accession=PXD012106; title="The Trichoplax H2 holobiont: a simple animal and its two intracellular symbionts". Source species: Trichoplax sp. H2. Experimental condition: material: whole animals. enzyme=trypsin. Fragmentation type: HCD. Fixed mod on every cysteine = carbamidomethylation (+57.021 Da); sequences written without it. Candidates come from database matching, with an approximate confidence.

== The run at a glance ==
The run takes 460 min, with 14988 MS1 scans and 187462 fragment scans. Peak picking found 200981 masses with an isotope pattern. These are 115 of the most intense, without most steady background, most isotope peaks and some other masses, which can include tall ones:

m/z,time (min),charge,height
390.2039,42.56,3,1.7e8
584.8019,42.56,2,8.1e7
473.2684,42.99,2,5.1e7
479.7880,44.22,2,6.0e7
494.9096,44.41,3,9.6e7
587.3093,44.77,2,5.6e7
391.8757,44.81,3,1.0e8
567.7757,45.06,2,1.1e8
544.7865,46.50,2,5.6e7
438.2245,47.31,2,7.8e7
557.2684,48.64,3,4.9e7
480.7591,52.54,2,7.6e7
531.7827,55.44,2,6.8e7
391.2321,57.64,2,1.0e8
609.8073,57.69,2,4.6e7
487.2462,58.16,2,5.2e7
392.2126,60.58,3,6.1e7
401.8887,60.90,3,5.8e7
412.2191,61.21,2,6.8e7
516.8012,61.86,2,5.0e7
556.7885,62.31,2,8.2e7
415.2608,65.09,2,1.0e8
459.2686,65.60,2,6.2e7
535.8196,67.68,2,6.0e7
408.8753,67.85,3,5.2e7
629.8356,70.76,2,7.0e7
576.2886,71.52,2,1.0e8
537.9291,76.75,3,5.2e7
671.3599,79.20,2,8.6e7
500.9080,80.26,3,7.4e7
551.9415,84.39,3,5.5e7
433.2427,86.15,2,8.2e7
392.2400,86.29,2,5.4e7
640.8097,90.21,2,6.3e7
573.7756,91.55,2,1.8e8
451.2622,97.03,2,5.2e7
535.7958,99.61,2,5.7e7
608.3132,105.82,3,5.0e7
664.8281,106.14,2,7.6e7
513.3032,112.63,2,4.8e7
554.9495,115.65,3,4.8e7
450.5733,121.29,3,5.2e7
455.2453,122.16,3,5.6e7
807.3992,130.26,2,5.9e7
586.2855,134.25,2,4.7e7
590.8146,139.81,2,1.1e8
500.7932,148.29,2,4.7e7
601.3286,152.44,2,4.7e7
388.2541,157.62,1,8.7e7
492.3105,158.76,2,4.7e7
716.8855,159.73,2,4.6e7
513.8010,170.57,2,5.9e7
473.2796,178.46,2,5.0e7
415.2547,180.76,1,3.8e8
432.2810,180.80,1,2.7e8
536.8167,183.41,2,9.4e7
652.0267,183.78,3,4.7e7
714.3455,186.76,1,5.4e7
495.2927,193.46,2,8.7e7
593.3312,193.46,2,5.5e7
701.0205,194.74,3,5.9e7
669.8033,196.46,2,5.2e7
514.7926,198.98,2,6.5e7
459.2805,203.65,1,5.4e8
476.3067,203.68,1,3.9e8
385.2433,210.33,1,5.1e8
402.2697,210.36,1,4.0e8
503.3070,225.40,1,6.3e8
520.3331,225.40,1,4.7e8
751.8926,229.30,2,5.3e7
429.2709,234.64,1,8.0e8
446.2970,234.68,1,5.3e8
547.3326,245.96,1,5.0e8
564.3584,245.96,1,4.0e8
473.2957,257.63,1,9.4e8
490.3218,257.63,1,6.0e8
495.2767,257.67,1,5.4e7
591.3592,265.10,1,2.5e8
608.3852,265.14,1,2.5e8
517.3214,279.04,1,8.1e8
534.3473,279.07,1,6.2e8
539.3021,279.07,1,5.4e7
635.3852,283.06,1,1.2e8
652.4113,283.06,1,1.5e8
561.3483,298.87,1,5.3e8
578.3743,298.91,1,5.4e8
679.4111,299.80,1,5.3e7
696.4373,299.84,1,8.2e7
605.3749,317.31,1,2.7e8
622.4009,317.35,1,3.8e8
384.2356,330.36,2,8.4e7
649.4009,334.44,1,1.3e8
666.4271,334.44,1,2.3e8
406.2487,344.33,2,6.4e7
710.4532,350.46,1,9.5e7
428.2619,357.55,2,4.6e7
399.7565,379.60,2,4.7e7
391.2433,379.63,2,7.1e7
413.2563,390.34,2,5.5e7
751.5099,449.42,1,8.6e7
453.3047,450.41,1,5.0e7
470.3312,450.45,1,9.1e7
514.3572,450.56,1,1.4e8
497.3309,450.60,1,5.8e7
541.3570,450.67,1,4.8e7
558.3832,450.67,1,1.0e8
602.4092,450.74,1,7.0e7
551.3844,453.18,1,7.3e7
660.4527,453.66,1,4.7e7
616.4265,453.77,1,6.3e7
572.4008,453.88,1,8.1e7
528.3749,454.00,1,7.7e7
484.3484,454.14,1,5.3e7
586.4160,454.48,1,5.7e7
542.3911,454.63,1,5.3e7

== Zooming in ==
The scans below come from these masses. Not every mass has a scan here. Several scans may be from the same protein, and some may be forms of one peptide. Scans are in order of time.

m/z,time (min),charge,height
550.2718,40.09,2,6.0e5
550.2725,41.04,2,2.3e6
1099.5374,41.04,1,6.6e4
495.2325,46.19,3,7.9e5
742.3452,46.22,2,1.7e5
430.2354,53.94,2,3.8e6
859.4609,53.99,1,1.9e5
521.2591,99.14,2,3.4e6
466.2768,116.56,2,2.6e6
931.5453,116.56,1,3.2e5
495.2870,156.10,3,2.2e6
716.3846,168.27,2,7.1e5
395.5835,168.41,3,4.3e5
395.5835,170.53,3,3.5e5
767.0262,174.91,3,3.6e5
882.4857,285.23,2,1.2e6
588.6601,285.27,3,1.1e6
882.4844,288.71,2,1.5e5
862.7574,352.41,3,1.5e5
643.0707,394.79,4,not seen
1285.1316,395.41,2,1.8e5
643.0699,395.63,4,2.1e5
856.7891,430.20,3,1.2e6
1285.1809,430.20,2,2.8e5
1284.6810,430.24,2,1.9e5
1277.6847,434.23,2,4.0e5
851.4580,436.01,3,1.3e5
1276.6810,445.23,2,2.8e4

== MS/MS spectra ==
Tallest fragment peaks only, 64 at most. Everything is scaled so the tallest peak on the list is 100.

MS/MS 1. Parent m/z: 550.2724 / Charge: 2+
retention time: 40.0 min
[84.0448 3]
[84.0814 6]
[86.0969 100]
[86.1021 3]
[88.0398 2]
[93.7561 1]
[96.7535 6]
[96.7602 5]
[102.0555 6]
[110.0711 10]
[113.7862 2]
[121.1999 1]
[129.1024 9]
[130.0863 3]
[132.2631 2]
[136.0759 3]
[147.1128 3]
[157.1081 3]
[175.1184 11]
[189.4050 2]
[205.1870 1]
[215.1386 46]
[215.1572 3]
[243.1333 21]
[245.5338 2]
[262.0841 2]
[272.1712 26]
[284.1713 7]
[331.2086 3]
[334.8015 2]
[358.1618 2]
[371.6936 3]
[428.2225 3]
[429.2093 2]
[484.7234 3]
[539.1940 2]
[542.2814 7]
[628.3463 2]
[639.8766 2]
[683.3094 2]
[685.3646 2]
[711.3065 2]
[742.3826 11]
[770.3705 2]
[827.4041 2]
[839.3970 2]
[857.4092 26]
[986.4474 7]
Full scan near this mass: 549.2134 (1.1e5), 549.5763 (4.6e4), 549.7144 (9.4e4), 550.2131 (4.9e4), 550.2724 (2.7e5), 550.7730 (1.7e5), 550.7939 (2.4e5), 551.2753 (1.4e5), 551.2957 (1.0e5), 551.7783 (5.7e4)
Best candidate: IEN(deam)GGSLGSHK
Certainty: almost certain, 99%
Source protein: Pyruvate kinase (TRIADDRAFT_35480, B3RNS0, Trichoplax adhaerens)
What each peak is: imm. E-18 = 84.0448; imm. K-17 = 84.0814; imm. L/I = 86.0969; imm. E = 102.0555; imm. H = 110.0711; y1-18 = 129.1024; y1-17 = 130.0863; y1 = 147.1128; a2 = 215.1386; b2 = 243.1333; y2 = 284.1713; b3 = 358.1618; y8^2+ = 371.6936; y4 = 428.2225; y9^2+ = 429.2093; y10-18^2+ = 484.7234; y6 = 628.3463; y7 = 685.3646; y8 = 742.3826; y9-18 = 839.3970; y9 = 857.4092; y10 = 986.4474

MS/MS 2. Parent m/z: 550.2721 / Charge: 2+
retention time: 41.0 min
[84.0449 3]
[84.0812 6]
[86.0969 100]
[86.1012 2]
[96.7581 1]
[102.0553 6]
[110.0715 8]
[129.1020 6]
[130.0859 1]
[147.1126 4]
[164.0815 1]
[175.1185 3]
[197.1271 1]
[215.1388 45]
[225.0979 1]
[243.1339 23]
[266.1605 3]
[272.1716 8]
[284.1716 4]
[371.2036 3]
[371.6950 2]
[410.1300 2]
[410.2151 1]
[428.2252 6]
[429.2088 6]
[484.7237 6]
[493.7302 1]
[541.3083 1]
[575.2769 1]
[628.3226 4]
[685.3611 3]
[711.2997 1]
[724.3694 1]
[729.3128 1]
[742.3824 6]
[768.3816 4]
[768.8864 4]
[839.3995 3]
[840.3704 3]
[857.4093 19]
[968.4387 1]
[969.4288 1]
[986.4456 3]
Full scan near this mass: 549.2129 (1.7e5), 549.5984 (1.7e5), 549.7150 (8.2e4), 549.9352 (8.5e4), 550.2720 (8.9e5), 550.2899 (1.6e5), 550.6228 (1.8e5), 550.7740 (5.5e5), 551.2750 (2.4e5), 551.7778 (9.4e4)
Same precursor as scan 1. The peaks in common include that scan's y2, y4, y7, y8, y8^2+, y9, y9^2+ and y10.
Best candidate: IEN(deam)GGSLGSHK
Certainty: almost certain, 99%
Source protein: Pyruvate kinase (TRIADDRAFT_35480, B3RNS0, Trichoplax adhaerens)
What each peak is: imm. E-18 = 84.0449; imm. K-17 = 84.0812; imm. L/I = 86.0969; imm. E = 102.0553; imm. H = 110.0715; y1-18 = 129.1020; y1-17 = 130.0859; y1 = 147.1126; a2 = 215.1388; int SH = 225.0979; b2 = 243.1339; y2-18 = 266.1605; y2 = 284.1716; y3 = 371.2036; y8^2+ = 371.6950; y4-18 = 410.2151; y4 = 428.2252; y9^2+ = 429.2088; y10-18^2+ = 484.7237; y10^2+ = 493.7302; y5 = 541.3083; y7 = 685.3611; y8-18 = 724.3694; y8 = 742.3824; y9-18 = 839.3995; y9 = 857.4093; y10-18 = 968.4387; y10-17 = 969.4288; y10 = 986.4456

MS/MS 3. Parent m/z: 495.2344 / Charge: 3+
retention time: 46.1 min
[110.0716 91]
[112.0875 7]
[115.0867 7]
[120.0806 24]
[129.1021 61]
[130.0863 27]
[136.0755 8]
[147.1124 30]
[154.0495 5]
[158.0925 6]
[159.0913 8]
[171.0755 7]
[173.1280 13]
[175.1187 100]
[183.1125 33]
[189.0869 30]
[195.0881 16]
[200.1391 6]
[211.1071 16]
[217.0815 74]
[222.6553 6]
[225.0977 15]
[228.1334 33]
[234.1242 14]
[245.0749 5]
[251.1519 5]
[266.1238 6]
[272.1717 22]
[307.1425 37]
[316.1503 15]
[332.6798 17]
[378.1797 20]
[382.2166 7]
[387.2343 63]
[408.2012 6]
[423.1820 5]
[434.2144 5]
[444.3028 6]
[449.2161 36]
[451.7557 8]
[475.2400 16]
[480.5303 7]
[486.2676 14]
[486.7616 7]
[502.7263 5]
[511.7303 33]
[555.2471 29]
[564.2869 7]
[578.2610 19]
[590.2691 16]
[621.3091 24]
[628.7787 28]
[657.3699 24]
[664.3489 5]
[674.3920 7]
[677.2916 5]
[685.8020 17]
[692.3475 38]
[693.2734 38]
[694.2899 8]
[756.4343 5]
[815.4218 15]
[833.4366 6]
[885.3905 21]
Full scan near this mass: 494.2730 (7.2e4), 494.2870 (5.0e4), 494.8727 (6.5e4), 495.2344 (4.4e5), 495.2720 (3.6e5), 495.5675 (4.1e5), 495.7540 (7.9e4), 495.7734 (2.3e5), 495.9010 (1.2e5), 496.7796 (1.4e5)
Best candidate: LNFSHGTHDYHR
Certainty: almost certain, 99%
Source protein: Pyruvate kinase (TRIADDRAFT_35480, B3RNS0, Trichoplax adhaerens)
What each peak is: imm. H = 110.0716; imm. R-17 = 112.0875; imm. F = 120.0806; imm. Y = 136.0755; y1-17 = 158.0925; y1 = 175.1187; a2 = 200.1391; b2-17 = 211.1071; b2 = 228.1334; y3 = 475.2400; y8-18^2+ = 502.7263; y8^2+ = 511.7303; y9^2+ = 555.2471; y4 = 590.2691; y10^2+ = 628.7787; y11-17^2+ = 677.2916; y11^2+ = 685.8020; y7 = 885.3905

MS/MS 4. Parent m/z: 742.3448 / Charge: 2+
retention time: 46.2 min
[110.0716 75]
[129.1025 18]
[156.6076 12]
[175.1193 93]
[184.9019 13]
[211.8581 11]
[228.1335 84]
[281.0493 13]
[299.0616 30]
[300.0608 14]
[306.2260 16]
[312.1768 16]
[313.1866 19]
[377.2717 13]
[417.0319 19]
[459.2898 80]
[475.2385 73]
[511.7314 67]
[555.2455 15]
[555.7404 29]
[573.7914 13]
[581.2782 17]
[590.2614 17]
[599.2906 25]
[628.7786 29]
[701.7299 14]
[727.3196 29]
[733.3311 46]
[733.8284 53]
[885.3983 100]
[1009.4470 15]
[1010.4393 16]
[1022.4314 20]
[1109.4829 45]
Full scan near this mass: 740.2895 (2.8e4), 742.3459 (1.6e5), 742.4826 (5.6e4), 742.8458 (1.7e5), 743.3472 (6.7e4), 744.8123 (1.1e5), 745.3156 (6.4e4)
The same neutral mass as scan 3, in a different charge state and at about the same time. Shared peaks include scan 3's b2, y1, y3, y4, y7, y8^2+, y9^2+ and y10^2+.
Best candidate: LNFSHGTHDYHR
Certainty: almost certain, 99%
Source protein: Pyruvate kinase (TRIADDRAFT_35480, B3RNS0, Trichoplax adhaerens)
What each peak is: imm. H = 110.0716; y1 = 175.1193; b2 = 228.1335; y2 = 312.1768; y3 = 475.2385; y8^2+ = 511.7314; y9^2+ = 555.2455; b5-18 = 581.2782; y4 = 590.2614; b5 = 599.2906; y10^2+ = 628.7786; y5 = 727.3196; precursor-18^2+ = 733.3311; precursor-17^2+ = 733.8284; y7 = 885.3983; b9 = 1009.4470; y9 = 1109.4829

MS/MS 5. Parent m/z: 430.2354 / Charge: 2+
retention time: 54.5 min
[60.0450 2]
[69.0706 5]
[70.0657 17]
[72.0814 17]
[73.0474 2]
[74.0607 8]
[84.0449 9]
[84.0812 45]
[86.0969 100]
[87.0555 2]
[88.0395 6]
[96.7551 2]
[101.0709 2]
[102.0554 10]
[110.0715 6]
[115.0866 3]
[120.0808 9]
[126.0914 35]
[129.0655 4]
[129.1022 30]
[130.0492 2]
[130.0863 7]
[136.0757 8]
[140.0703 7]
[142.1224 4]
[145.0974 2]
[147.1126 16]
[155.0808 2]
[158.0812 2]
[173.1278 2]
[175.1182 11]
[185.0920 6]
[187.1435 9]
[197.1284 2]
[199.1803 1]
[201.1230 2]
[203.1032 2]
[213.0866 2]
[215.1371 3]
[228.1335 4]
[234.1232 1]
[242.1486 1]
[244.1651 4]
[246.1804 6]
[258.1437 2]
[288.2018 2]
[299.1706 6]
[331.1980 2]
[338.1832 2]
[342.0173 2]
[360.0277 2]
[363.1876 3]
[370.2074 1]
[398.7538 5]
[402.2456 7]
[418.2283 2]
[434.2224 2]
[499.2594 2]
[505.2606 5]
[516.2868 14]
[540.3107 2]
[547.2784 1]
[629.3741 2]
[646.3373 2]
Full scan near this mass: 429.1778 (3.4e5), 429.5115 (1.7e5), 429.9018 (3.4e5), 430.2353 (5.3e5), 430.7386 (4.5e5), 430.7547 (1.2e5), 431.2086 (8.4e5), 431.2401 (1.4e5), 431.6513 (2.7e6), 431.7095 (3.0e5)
Best candidate: ETINNIR
Certainty: almost certain, 98%
Source protein: Pyruvate kinase (TRIADDRAFT_35480, B3RNS0, Trichoplax adhaerens)
What each peak is: imm. T = 74.0607; imm. E-18 = 84.0449; imm. L/I = 86.0969; imm. N = 87.0555; a1 = 102.0554; y1 = 175.1182; a2 = 203.1032; b2-18 = 213.0866; y2 = 288.2018; y3 = 402.2456; y4-17 = 499.2594; y4 = 516.2868; y5 = 629.3741

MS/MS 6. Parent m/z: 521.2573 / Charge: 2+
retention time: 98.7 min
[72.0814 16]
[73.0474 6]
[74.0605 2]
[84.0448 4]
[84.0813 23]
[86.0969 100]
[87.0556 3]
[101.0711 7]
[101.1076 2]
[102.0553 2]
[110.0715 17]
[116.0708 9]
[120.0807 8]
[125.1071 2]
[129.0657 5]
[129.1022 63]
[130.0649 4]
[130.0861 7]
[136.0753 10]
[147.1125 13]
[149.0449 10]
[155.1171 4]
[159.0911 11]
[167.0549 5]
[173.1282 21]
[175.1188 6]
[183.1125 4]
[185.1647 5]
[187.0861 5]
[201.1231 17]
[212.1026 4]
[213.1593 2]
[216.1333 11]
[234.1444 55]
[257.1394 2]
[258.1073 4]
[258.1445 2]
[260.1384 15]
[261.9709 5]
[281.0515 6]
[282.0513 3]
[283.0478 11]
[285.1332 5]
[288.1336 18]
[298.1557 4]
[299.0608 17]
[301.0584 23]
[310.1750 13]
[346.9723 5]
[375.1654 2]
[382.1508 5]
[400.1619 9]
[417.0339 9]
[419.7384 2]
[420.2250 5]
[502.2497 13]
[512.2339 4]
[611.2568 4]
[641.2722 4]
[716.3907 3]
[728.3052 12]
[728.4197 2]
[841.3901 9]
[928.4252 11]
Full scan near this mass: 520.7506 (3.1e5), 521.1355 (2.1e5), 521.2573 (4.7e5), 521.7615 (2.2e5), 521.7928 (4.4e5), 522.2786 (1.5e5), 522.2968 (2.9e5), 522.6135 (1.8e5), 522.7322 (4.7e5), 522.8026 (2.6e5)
Best candidate: LSLSESDYK
Certainty: almost certain, 99%
Source protein: Pyruvate kinase (TRIADDRAFT_35480, B3RNS0, Trichoplax adhaerens)
What each peak is: imm. E-18 = 84.0448; imm. K-17 = 84.0813; imm. L/I = 86.0969; imm. K = 101.1076; imm. E = 102.0553; y1-18 = 129.1022; y1-17 = 130.0861; imm. Y = 136.0753; y1 = 147.1125; a2 = 173.1282; b2-18 = 183.1125; b2 = 201.1231; y2 = 310.1750; y4 = 512.2339; y5 = 641.2722; y6 = 728.3052; y7 = 841.3901; y8 = 928.4252

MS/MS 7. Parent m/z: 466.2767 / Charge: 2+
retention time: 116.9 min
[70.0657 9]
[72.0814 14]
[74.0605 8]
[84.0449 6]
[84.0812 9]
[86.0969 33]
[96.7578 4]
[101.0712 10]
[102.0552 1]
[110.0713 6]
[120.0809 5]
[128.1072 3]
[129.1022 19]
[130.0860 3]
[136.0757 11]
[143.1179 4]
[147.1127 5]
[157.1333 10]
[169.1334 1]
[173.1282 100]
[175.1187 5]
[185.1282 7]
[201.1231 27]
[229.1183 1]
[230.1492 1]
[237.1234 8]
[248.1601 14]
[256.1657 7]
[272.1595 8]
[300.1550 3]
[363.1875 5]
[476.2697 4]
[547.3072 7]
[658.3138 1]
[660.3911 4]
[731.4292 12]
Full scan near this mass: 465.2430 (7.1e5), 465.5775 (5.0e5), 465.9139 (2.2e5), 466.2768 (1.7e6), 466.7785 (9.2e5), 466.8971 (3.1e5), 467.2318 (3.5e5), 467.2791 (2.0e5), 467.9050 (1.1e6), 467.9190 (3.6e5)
Best candidate: TVAIALDTK
Certainty: almost certain, 99%
Source protein: Pyruvate kinase (TRIADDRAFT_35480, B3RNS0, Trichoplax adhaerens)
What each peak is: imm. V = 72.0814; a1 = 74.0605; imm. K-17 = 84.0812; imm. L/I = 86.0969; y1-18 = 129.1022; y1-17 = 130.0860; y1 = 147.1127; int AI-28 = 157.1333; a2 = 173.1282; int AI = 185.1282; b2 = 201.1231; int LD = 229.1183; y2-18 = 230.1492; y2 = 248.1601; int AIA = 256.1657; b3 = 272.1595; int ALD = 300.1550; y3 = 363.1875; y4 = 476.2697; y5 = 547.3072; y6 = 660.3911; y7 = 731.4292

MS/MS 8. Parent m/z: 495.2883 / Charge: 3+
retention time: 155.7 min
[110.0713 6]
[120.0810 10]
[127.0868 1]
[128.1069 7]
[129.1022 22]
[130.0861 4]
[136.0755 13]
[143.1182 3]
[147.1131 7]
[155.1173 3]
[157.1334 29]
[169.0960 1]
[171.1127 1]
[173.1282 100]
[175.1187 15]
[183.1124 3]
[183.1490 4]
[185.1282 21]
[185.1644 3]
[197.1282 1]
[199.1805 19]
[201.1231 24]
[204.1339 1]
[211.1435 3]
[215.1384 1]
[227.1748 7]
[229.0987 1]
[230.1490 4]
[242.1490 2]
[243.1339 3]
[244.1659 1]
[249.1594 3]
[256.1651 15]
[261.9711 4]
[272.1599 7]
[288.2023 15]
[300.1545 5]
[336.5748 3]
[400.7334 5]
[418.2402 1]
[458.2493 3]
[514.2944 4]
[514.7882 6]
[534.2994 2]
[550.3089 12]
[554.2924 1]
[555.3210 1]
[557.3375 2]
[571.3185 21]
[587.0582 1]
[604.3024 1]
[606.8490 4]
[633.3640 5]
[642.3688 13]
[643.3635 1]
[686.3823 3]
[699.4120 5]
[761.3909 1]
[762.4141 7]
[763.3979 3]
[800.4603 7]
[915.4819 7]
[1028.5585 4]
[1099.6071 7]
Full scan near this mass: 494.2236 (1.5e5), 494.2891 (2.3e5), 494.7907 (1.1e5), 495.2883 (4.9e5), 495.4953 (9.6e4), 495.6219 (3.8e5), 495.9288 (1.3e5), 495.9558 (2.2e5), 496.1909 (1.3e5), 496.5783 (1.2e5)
Against scan 7, this peptide measures about 552.30 Da heavier. Shared peaks include that scan's b2 and b3. Moved by the same mass: that scan's y1 to 699.4120 (y6 here), y2 to 800.4603 (y7 here), y3 to 915.4819 (y8 here), y5 to 1099.6071 (y10 here).
Best candidate: TVAIALDTKGPEIR
Certainty: almost certain, 99%
Source protein: Pyruvate kinase (TRIADDRAFT_35480, B3RNS0, Trichoplax adhaerens)
What each peak is: int VA-28 = 143.1182; int AI-28 = 157.1334; int VA = 171.1127; a2 = 173.1282; y1 = 175.1187; b2-18 = 183.1124; int AI = 185.1282; b2 = 201.1231; int EI-28 = 215.1384; int TK = 230.1490; int EI = 243.1339; a3 = 244.1659; int AIA = 256.1651; b3 = 272.1599; y2 = 288.2023; int ALD = 300.1545; y7^2+ = 400.7334; y8^2+ = 458.2493; y4 = 514.2944; y9^2+ = 514.7882; y10^2+ = 550.3089; y5-17 = 554.2924; y5 = 571.3185; y11^2+ = 606.8490; y12-18^2+ = 633.3640; y12^2+ = 642.3688; y6 = 699.4120; y7 = 800.4603; y8 = 915.4819; y10 = 1099.6071

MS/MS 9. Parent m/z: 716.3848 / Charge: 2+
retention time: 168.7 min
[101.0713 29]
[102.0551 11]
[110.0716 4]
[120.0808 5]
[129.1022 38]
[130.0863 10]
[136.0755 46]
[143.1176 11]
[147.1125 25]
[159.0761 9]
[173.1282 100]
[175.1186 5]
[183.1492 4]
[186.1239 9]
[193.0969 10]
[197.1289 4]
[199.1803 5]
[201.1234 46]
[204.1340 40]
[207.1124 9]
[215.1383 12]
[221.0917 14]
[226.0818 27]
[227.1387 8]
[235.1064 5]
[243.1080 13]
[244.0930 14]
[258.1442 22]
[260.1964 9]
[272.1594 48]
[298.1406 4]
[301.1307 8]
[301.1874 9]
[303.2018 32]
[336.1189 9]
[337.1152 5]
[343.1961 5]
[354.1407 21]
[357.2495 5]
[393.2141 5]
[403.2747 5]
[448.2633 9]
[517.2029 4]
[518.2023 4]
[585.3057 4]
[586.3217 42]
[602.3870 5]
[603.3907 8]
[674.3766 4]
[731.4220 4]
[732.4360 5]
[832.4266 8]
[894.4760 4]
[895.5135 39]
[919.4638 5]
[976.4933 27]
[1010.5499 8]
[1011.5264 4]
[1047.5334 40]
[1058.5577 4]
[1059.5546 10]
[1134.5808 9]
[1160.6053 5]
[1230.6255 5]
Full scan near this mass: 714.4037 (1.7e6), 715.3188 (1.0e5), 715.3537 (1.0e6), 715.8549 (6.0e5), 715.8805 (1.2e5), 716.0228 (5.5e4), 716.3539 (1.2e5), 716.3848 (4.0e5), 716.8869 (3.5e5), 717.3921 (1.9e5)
Best candidate: TGLIAGSGTGEVELK
Certainty: almost certain, 99%
Source protein: Pyruvate kinase (TRIADDRAFT_35480, B3RNS0, Trichoplax adhaerens)
What each peak is: imm. E = 102.0551; y1-18 = 129.1022; y1-17 = 130.0863; y1 = 147.1125; b2 = 159.0761; y2 = 260.1964; b3 = 272.1594; y6 = 674.3766; y8 = 832.4266; y9 = 919.4638; y10 = 976.4933; y11 = 1047.5334; y12 = 1160.6053

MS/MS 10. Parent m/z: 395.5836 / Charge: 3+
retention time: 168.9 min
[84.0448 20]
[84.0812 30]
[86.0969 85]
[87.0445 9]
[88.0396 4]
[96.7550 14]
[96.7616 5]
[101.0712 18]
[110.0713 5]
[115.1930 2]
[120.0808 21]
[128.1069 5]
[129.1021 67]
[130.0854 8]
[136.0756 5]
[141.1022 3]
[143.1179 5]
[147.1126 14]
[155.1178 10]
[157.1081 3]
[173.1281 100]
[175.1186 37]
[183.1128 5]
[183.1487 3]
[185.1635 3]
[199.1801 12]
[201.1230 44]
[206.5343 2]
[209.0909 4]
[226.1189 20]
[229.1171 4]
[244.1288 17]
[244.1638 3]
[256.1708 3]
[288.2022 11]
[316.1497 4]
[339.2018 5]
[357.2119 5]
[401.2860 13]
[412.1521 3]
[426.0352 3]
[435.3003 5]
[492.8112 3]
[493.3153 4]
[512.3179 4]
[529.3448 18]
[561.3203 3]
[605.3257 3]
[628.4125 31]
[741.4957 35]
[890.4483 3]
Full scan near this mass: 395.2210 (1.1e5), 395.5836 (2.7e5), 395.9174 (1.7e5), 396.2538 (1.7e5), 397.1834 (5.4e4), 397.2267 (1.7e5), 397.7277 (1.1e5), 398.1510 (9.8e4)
Best candidate: TVDKLVQLIR
Certainty: almost certain, 99%
Source protein: Pyruvate kinase (TRIADDRAFT_35480, B3RNS0, Trichoplax adhaerens)
What each peak is: imm. Q-17 = 84.0448; imm. K-17 = 84.0812; imm. L/I = 86.0969; imm. D = 88.0396; imm. Q = 101.0712; y1-18 = 157.1081; a2 = 173.1281; y1 = 175.1186; b2-18 = 183.1128; b2 = 201.1230; int DK = 244.1288; y2 = 288.2022; b3 = 316.1497; int DKL = 357.2119; y3 = 401.2860; y7^2+ = 435.3003; y8^2+ = 492.8112; y8^2+ isotope = 493.3153; y4-17 = 512.3179; y4 = 529.3448; y5 = 628.4125; y6 = 741.4957

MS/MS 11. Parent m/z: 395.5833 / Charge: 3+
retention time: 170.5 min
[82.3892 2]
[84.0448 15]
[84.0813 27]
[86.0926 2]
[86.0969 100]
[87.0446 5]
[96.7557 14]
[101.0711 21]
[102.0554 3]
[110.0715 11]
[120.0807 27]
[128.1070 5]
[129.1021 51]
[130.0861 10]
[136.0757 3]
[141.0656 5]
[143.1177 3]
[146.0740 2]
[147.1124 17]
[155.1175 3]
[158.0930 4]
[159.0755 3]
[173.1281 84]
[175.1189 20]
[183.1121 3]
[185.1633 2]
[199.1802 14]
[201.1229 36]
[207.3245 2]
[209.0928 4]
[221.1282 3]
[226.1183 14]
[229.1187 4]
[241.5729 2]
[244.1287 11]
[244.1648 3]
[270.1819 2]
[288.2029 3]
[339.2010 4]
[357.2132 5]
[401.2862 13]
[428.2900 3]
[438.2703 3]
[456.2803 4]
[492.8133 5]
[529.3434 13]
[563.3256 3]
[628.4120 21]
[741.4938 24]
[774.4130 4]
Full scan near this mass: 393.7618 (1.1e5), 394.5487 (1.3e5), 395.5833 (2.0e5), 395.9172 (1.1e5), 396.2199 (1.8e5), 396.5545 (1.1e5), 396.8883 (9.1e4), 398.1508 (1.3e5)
The same precursor as scan 10, but 2 min later. Recurring here: scan 10's b2, y1, y2, y3, y4, y5, y6 and y8^2+.
Best candidate: TVDKLVQLIR
Certainty: almost certain, 99%
Source protein: Pyruvate kinase (TRIADDRAFT_35480, B3RNS0, Trichoplax adhaerens)
What each peak is: imm. Q-17 = 84.0448; imm. K-17 = 84.0813; imm. L/I = 86.0969; imm. Q = 101.0711; y1-17 = 158.0930; a2 = 173.1281; y1 = 175.1189; b2-18 = 183.1121; b2 = 201.1229; int DK = 244.1287; y2 = 288.2029; int DKL = 357.2132; y3 = 401.2862; int VDKL = 456.2803; y8^2+ = 492.8133; y4 = 529.3434; y5 = 628.4120; y6 = 741.4938

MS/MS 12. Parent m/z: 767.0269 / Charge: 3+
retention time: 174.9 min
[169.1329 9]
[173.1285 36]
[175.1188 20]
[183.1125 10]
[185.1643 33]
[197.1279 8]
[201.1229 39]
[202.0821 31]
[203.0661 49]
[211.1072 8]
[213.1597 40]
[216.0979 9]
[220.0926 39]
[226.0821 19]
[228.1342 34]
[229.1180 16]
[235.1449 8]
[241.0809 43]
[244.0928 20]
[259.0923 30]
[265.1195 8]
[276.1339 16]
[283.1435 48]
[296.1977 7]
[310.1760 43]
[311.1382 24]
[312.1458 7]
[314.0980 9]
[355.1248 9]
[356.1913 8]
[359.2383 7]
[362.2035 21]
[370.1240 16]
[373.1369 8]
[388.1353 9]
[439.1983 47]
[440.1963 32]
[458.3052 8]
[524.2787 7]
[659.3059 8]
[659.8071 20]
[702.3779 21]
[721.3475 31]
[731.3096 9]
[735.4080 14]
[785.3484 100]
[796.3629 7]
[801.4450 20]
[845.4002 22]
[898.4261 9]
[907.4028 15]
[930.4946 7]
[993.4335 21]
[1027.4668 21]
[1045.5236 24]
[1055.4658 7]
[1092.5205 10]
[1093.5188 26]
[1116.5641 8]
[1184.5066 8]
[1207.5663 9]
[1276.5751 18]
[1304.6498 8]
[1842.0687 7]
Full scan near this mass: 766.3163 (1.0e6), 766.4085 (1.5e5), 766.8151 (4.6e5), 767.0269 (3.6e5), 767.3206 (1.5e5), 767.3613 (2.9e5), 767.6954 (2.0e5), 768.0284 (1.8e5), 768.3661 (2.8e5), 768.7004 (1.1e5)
Best candidate: LSLSESDYKN(deam)GSTAGTYVDYK
Certainty: highly likely, 85%
Source protein: Pyruvate kinase (TRIADDRAFT_35480, B3RNS0, Trichoplax adhaerens)
What each peak is: a2 = 173.1285; b2-18 = 183.1125; b2 = 201.1229; b3-18 = 296.1977; y2 = 310.1760; y4 = 524.2787; y7 = 845.4002; y8-18 = 898.4261; y18^2+ = 993.4335; y12 = 1276.5751

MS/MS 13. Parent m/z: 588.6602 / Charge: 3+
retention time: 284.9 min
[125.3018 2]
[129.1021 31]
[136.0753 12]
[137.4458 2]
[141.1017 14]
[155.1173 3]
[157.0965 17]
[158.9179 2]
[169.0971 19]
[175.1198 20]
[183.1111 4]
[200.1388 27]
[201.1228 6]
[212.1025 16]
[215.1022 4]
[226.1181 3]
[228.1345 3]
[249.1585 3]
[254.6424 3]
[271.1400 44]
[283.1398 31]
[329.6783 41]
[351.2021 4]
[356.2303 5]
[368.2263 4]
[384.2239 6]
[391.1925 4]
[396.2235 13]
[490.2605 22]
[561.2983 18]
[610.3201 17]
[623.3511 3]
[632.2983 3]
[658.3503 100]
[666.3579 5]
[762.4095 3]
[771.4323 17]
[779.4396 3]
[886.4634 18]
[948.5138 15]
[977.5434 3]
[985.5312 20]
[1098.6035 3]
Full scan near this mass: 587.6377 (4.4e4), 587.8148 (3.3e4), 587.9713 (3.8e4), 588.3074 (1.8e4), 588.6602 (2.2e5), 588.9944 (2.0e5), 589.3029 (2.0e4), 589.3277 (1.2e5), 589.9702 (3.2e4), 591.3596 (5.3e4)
Best candidate: GVNLPNAIVDLPAVSER
Certainty: almost certain, 99%
Source protein: Pyruvate kinase (TRIADDRAFT_35480, B3RNS0, Trichoplax adhaerens)
What each peak is: a2 = 129.1021; int PA-28 = 141.1017; b2 = 157.0965; int PA = 169.0971; y1 = 175.1198; int NL-28 = 200.1388; int PN = 212.1025; int VD = 215.1022; int NL = 228.1345; b3 = 271.1400; int PNA = 283.1398; y6^2+ = 329.6783; a4 = 356.2303; b4 = 384.2239; y3 = 391.1925; int LPNA = 396.2235; y4 = 490.2605; y5 = 561.2983; int PNAIVD = 610.3201; y6 = 658.3503; b7 = 666.3579; b8-17 = 762.4095; y7 = 771.4323; b8 = 779.4396; y8 = 886.4634; y9 = 985.5312; y10 = 1098.6035

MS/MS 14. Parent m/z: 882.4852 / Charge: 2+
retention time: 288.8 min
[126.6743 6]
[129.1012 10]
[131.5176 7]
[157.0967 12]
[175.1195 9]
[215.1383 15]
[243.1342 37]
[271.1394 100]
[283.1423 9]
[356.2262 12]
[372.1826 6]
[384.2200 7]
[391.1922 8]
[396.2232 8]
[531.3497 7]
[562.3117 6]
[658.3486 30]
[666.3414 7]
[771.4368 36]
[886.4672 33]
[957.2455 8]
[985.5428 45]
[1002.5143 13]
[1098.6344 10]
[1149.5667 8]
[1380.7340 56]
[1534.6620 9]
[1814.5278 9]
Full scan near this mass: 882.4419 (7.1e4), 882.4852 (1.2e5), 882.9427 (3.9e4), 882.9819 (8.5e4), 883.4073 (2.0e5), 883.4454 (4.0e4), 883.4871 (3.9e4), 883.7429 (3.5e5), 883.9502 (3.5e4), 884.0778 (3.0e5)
The same neutral mass as scan 13, in a different charge state, but 4 min later. Shared peaks include scan 13's b3, b4, y1, y3, y6, y7, y8 and y9.
Best candidate: GVNLPNAIVDLPAVSER
Certainty: almost certain, 99%
Source protein: Pyruvate kinase (TRIADDRAFT_35480, B3RNS0, Trichoplax adhaerens)
What each peak is: a2 = 129.1012; b2 = 157.0967; y1 = 175.1195; b3 = 271.1394; a4 = 356.2262; b4 = 384.2200; y3 = 391.1922; int LPNA = 396.2232; y6 = 658.3486; y7 = 771.4368; y8 = 886.4672; y9 = 985.5428; y10 = 1098.6344; y13 = 1380.7340

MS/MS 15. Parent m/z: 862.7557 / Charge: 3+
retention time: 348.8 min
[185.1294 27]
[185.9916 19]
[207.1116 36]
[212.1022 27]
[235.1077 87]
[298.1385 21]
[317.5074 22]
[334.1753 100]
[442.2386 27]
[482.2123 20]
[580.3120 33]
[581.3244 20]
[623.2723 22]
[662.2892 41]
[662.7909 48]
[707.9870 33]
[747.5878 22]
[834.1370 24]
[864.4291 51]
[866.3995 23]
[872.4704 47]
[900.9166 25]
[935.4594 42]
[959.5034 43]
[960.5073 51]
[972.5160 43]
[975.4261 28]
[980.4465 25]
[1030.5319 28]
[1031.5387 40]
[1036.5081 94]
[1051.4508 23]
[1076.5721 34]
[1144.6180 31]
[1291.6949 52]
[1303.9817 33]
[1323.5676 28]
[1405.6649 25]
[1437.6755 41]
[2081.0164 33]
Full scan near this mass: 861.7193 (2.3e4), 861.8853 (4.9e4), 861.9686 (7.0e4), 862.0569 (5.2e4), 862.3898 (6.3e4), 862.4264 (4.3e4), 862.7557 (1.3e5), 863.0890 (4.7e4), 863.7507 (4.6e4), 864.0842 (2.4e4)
Best candidate: IENHEGVSNIDDIITASDGIM(ox)VAR isolated at M+1
Certainty: highly likely, 90%
Source protein: Pyruvate kinase (TRIADDRAFT_35480, B3RNS0, Trichoplax adhaerens)
What each peak is: b9-17^2+ = 482.2123; b5 = 623.2723; b12^2+ = 662.2892; b12^2+ isotope = 662.7909; y8 = 864.4291; b8 = 866.3995; y9 = 935.4594; y10-64 = 972.5160; b9 = 980.4465; y10 = 1036.5081; b12 = 1323.5676

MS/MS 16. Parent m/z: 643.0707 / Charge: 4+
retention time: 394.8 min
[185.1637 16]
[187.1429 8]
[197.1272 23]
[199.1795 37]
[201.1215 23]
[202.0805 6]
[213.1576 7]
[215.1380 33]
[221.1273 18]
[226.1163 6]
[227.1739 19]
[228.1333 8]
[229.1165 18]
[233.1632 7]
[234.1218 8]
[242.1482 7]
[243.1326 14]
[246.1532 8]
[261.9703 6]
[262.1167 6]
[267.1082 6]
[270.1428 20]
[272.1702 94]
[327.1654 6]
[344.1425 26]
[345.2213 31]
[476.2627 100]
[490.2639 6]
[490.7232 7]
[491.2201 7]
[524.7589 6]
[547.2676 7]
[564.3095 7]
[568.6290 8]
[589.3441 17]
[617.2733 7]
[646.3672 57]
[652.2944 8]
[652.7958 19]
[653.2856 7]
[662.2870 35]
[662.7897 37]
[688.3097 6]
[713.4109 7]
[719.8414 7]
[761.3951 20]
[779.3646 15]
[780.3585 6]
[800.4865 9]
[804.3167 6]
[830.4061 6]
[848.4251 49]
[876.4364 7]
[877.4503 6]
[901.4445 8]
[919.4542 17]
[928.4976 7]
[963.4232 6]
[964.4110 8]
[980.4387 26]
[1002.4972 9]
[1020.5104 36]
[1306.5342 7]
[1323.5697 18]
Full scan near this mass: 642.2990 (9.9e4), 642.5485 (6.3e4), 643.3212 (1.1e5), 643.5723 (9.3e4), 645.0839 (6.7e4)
Best candidate: IENHEGVSNIDDIITASDGIMVAR
Certainty: almost certain, 99%
Source protein: Pyruvate kinase (TRIADDRAFT_35480, B3RNS0, Trichoplax adhaerens)
What each peak is: int II-28 = 199.1795; int ID-28 = 201.1215; int SN = 202.0805; a2 = 215.1380; int II = 227.1739; int NI = 228.1333; int ID = 229.1165; b2 = 243.1326; y2 = 246.1532; int HE = 267.1082; int IDD = 344.1425; y3 = 345.2213; y4 = 476.2627; b9^2+ = 490.7232; b9^2+ isotope = 491.2201; b10^2+ = 547.2676; y5 = 589.3441; y6 = 646.3672; b12-18^2+ = 653.2856; b12^2+ = 662.2870; b12^2+ isotope = 662.7897; y7 = 761.3951; b7 = 779.3646; y8-18 = 830.4061; y8 = 848.4251; y9-18 = 901.4445; y9 = 919.4542; b9-17 = 963.4232; b9 = 980.4387; y10-18 = 1002.4972; y10 = 1020.5104; b12-17 = 1306.5342; b12 = 1323.5697

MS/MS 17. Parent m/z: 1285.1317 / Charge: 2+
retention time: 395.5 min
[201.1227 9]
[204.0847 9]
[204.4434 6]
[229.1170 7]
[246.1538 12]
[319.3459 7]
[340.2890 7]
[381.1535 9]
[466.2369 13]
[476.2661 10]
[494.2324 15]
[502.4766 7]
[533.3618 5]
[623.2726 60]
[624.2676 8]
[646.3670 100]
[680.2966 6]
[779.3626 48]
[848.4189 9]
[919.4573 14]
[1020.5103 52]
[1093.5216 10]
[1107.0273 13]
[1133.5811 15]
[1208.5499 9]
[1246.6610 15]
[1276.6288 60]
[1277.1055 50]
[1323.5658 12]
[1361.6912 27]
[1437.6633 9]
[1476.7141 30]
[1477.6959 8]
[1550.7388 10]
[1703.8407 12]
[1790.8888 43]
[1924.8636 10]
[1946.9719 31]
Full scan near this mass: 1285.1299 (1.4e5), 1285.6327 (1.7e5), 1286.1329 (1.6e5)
The same neutral mass as scan 16, at another charge. The peaks in common include that scan's b7, b12, y2, y4, y6, y8, y9 and y10.
Best candidate: IENHEGVSNIDDIITASDGIMVAR
Certainty: almost certain, 99%
Source protein: Pyruvate kinase (TRIADDRAFT_35480, B3RNS0, Trichoplax adhaerens)
What each peak is: int ID-28 = 201.1227; int ID = 229.1170; y2 = 246.1538; a4 = 466.2369; y4 = 476.2661; b4 = 494.2324; b5 = 623.2726; y6 = 646.3670; b6 = 680.2966; b7 = 779.3626; y8 = 848.4189; y9 = 919.4573; y10 = 1020.5103; b10 = 1093.5216; y21^2+ = 1107.0273; y11 = 1133.5811; b11 = 1208.5499; y12 = 1246.6610; precursor-17^2+ = 1276.6288; b12 = 1323.5658; y13 = 1361.6912; y14 = 1476.7141; y16 = 1703.8407; y17 = 1790.8888; y19 = 1946.9719

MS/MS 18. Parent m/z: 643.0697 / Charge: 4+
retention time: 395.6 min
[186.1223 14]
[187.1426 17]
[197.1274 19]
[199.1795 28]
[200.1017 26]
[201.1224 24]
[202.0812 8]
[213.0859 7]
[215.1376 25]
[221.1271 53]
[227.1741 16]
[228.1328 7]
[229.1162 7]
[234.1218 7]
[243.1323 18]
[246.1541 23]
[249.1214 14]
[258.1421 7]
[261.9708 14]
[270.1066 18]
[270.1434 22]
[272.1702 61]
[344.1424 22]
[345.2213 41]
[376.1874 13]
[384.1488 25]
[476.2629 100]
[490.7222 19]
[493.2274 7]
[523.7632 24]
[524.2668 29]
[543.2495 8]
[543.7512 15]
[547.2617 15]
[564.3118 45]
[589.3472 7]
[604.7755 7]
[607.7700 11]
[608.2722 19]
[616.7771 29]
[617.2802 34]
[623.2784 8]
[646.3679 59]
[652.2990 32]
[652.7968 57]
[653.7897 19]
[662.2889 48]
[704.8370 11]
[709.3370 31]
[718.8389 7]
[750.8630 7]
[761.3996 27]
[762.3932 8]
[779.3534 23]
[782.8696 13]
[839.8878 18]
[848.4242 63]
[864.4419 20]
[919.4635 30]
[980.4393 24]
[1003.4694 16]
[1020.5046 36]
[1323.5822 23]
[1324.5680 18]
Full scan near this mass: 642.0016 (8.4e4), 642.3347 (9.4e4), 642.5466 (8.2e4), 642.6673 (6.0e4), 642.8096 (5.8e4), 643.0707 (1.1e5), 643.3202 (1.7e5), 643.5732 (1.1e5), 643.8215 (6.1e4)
Same neutral mass as scan 17, in a different charge state and at about the same time. Shared peaks include that scan's b7, b12, y2, y4, y6, y8, y9 and y10.
Best candidate: IENHEGVSNIDDIITASDGIMVAR
Certainty: almost certain, 99%
Source protein: Pyruvate kinase (TRIADDRAFT_35480, B3RNS0, Trichoplax adhaerens)
What each peak is: int II-28 = 199.1795; int ID-28 = 201.1224; int SN = 202.0812; a2 = 215.1376; int II = 227.1741; int NI = 228.1328; int ID = 229.1162; b2 = 243.1323; y2 = 246.1541; int IDD = 344.1424; y3 = 345.2213; y4 = 476.2629; b9^2+ = 490.7222; b10^2+ = 547.2617; y5 = 589.3472; b11^2+ = 604.7755; b5 = 623.2784; y6 = 646.3679; b12^2+ = 662.2889; b13^2+ = 718.8389; y7 = 761.3996; b7 = 779.3534; y8 = 848.4242; y9 = 919.4635; b9 = 980.4393; y10-17 = 1003.4694; y10 = 1020.5046; b12 = 1323.5822

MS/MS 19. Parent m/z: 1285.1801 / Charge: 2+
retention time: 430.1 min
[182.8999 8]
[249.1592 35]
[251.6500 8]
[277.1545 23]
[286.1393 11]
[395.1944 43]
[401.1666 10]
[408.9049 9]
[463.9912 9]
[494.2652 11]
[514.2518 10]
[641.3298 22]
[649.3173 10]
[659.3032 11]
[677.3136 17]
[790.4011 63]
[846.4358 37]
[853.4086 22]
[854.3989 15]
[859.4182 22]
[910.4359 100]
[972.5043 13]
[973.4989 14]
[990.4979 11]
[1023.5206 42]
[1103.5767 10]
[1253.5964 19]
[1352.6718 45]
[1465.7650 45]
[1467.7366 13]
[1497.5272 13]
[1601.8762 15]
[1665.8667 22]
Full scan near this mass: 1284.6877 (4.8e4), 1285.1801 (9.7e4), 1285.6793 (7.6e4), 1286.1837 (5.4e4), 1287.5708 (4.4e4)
Best candidate: IYIDDGLISLLVTEIGPDFVM(ox)TK isolated at M+1
Certainty: almost certain, 99%
Source protein: Pyruvate kinase (TRIADDRAFT_35480, B3RNS0, Trichoplax adhaerens)
What each peak is: a2 = 249.1592; b2 = 277.1545; int DGL = 286.1393; y3 = 395.1944; int IDDG = 401.1666; y4 = 494.2652; y5 = 641.3298; a6 = 649.3173; b6-18 = 659.3032; b6 = 677.3136; b7 = 790.4011; y8-64 = 846.4358; y7 = 853.4086; y8 = 910.4359; b9-18 = 972.5043; b9-18 isotope = 973.4989; b9 = 990.4979; y9 = 1023.5206; b10 = 1103.5767; y11 = 1253.5964; y12 = 1352.6718; y13 = 1465.7650; y15-64 = 1601.8762; y15 = 1665.8667

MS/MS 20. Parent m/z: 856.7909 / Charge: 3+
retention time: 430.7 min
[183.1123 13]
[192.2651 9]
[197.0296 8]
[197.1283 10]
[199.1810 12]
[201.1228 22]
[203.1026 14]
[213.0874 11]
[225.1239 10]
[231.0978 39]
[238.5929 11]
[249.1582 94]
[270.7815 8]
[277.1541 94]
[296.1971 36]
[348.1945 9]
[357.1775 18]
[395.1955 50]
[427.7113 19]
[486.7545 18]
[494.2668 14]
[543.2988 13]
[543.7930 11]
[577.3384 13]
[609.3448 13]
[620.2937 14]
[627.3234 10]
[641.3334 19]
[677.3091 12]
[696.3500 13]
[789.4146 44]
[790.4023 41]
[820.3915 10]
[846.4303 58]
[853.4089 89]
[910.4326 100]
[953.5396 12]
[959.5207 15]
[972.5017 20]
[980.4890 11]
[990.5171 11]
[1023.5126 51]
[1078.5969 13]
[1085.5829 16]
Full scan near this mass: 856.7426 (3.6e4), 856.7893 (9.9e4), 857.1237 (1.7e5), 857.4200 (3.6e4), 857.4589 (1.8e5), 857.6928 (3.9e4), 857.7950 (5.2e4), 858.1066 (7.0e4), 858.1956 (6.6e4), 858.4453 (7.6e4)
Best candidate: IYIDDGLISLLVTEIGPDFVM(ox)TK
Certainty: almost certain, 99%
Source protein: Pyruvate kinase (TRIADDRAFT_35480, B3RNS0, Trichoplax adhaerens)
What each peak is: int IS-18 = 183.1123; int IS = 201.1228; int TE-28 = 203.1026; int PD = 213.0874; int TE = 231.0978; a2 = 249.1582; b2 = 277.1541; y3 = 395.1955; y4 = 494.2668; b5 = 620.2937; y5 = 641.3334; b6 = 677.3091; y7-64 = 789.4146; b7 = 790.4023; y8-64 = 846.4303; y7 = 853.4089; y8 = 910.4326; y9-64 = 959.5207; b9-18 = 972.5017; b9 = 990.5171; y9 = 1023.5126; b10-18 = 1085.5829

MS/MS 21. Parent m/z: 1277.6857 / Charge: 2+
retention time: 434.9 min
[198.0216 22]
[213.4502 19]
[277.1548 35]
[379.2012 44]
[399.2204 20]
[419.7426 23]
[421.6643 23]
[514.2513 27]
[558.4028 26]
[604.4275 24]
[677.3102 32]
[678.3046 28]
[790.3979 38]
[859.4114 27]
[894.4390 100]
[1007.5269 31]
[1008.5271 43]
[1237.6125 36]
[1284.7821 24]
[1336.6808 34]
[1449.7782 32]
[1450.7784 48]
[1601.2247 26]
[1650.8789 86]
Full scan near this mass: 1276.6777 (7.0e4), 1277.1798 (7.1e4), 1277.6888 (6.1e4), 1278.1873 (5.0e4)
Best candidate: IYIDDGLISLLVTEIGPDFVMTK isolated at M+2
Certainty: highly likely, 90%
Source protein: Pyruvate kinase (TRIADDRAFT_35480, B3RNS0, Trichoplax adhaerens)
What each peak is: b2 = 277.1548; y3 = 379.2012; b6 = 677.3102; b7 = 790.3979; y8 = 894.4390; y9 = 1007.5269; y9 isotope = 1008.5271; y11 = 1237.6125; y12 = 1336.6808; y13 = 1449.7782; y13 isotope = 1450.7784

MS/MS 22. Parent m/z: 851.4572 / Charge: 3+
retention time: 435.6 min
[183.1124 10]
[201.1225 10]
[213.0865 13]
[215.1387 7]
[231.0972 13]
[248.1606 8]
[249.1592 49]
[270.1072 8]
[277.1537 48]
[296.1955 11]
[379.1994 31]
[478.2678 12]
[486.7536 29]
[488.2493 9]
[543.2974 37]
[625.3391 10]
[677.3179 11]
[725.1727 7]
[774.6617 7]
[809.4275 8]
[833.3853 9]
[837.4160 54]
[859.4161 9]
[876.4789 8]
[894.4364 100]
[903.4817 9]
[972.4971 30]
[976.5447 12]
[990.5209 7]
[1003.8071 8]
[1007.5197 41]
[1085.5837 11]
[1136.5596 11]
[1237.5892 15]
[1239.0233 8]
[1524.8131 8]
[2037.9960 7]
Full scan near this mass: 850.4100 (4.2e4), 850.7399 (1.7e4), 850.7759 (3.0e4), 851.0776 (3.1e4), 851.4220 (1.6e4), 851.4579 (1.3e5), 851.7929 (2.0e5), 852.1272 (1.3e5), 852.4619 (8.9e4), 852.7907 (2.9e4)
Relative to scan 20, the neutral mass is about 16.00 Da lighter. Recurring here: scan 20's b2, b6 and b9. Moved by the same mass: that scan's y3 to 379.1994, y4 to 478.2678, y5 to 625.3391, y7 to 837.4160, y8 to 894.4364.
Best candidate: IYIDDGLISLLVTEIGPDFVMTK
Certainty: almost certain, 99%
Source protein: Pyruvate kinase (TRIADDRAFT_35480, B3RNS0, Trichoplax adhaerens)
What each peak is: int IS-18 = 183.1124; int IS = 201.1225; int PD = 213.0865; int TE = 231.0972; y2 = 248.1606; a2 = 249.1592; int GPD = 270.1072; b2 = 277.1537; y3 = 379.1994; y4 = 478.2678; y5 = 625.3391; b6 = 677.3179; y7 = 837.4160; y8 = 894.4364; b8 = 903.4817; b9-18 = 972.4971; b9 = 990.5209; y9 = 1007.5197; b10-18 = 1085.5837; y10 = 1136.5596

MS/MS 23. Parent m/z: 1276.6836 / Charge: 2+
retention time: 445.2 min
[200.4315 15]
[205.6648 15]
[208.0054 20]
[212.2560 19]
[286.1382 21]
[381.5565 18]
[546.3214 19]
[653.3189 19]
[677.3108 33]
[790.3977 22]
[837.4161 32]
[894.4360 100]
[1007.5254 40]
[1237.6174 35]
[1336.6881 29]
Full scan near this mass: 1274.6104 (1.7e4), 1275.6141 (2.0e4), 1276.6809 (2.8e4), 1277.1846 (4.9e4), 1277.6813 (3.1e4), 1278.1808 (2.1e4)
The same neutral mass as scan 22, in a different charge state, but 10 min later. The peaks in common include scan 22's b6, y7, y8 and y9.
Best candidate: IYIDDGLISLLVTEIGPDFVMTK
Certainty: highly likely, 90%
Source protein: Pyruvate kinase (TRIADDRAFT_35480, B3RNS0, Trichoplax adhaerens)
What each peak is: int DGL = 286.1382; b6 = 677.3108; b7 = 790.3977; y7 = 837.4161; y8 = 894.4360; y9 = 1007.5254; y11 = 1237.6174; y12 = 1336.6881

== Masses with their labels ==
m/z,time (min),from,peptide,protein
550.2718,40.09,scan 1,IEN(deam)GGSLGSHK,Pyruvate kinase (B3RNS0)
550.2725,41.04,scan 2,IEN(deam)GGSLGSHK,Pyruvate kinase (B3RNS0)
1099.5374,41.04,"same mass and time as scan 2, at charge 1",IEN(deam)GGSLGSHK,Pyruvate kinase (B3RNS0)
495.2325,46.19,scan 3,LNFSHGTHDYHR,Pyruvate kinase (B3RNS0)
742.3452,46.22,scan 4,LNFSHGTHDYHR,Pyruvate kinase (B3RNS0)
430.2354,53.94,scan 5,ETINNIR,Pyruvate kinase (B3RNS0)
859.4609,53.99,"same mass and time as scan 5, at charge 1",ETINNIR,Pyruvate kinase (B3RNS0)
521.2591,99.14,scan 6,LSLSESDYK,Pyruvate kinase (B3RNS0)
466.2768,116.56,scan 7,TVAIALDTK,Pyruvate kinase (B3RNS0)
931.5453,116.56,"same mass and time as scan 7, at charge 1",TVAIALDTK,Pyruvate kinase (B3RNS0)
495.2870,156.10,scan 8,TVAIALDTKGPEIR,Pyruvate kinase (B3RNS0)
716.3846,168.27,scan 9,TGLIAGSGTGEVELK,Pyruvate kinase (B3RNS0)
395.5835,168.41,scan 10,TVDKLVQLIR,Pyruvate kinase (B3RNS0)
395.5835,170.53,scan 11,TVDKLVQLIR,Pyruvate kinase (B3RNS0)
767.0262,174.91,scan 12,LSLSESDYKN(deam)GSTAGTYVDYK,Pyruvate kinase (B3RNS0)
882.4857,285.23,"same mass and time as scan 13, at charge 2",GVNLPNAIVDLPAVSER,Pyruvate kinase (B3RNS0)
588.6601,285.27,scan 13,GVNLPNAIVDLPAVSER,Pyruvate kinase (B3RNS0)
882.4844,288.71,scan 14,GVNLPNAIVDLPAVSER,Pyruvate kinase (B3RNS0)
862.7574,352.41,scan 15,IENHEGVSNIDDIITASDGIM(ox)VAR isolated at M+1,Pyruvate kinase (B3RNS0)
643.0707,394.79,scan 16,IENHEGVSNIDDIITASDGIMVAR,Pyruvate kinase (B3RNS0)
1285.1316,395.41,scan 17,IENHEGVSNIDDIITASDGIMVAR,Pyruvate kinase (B3RNS0)
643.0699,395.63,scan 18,IENHEGVSNIDDIITASDGIMVAR,Pyruvate kinase (B3RNS0)
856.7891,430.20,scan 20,IYIDDGLISLLVTEIGPDFVM(ox)TK,Pyruvate kinase (B3RNS0)
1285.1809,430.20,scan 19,IYIDDGLISLLVTEIGPDFVM(ox)TK isolated at M+1,Pyruvate kinase (B3RNS0)
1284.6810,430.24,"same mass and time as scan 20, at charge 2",IYIDDGLISLLVTEIGPDFVM(ox)TK,Pyruvate kinase (B3RNS0)
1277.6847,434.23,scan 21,IYIDDGLISLLVTEIGPDFVMTK isolated at M+2,Pyruvate kinase (B3RNS0)
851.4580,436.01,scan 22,IYIDDGLISLLVTEIGPDFVMTK,Pyruvate kinase (B3RNS0)
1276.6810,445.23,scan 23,IYIDDGLISLLVTEIGPDFVMTK,Pyruvate kinase (B3RNS0)

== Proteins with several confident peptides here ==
- Scans 1, 2, 3, 4, 5, 6, 7, 8, 9, 10, 11, 12, 13, 14, 15, 16, 17, 18, 19, 20, 21, 22 and 23: 12 peptides of Pyruvate kinase (TRIADDRAFT_35480, B3RNS0, Trichoplax adhaerens). These scans cover residues 17-26, 34-52, 63-91, 98-118, 130-180 and 227-250 of its 486 residues.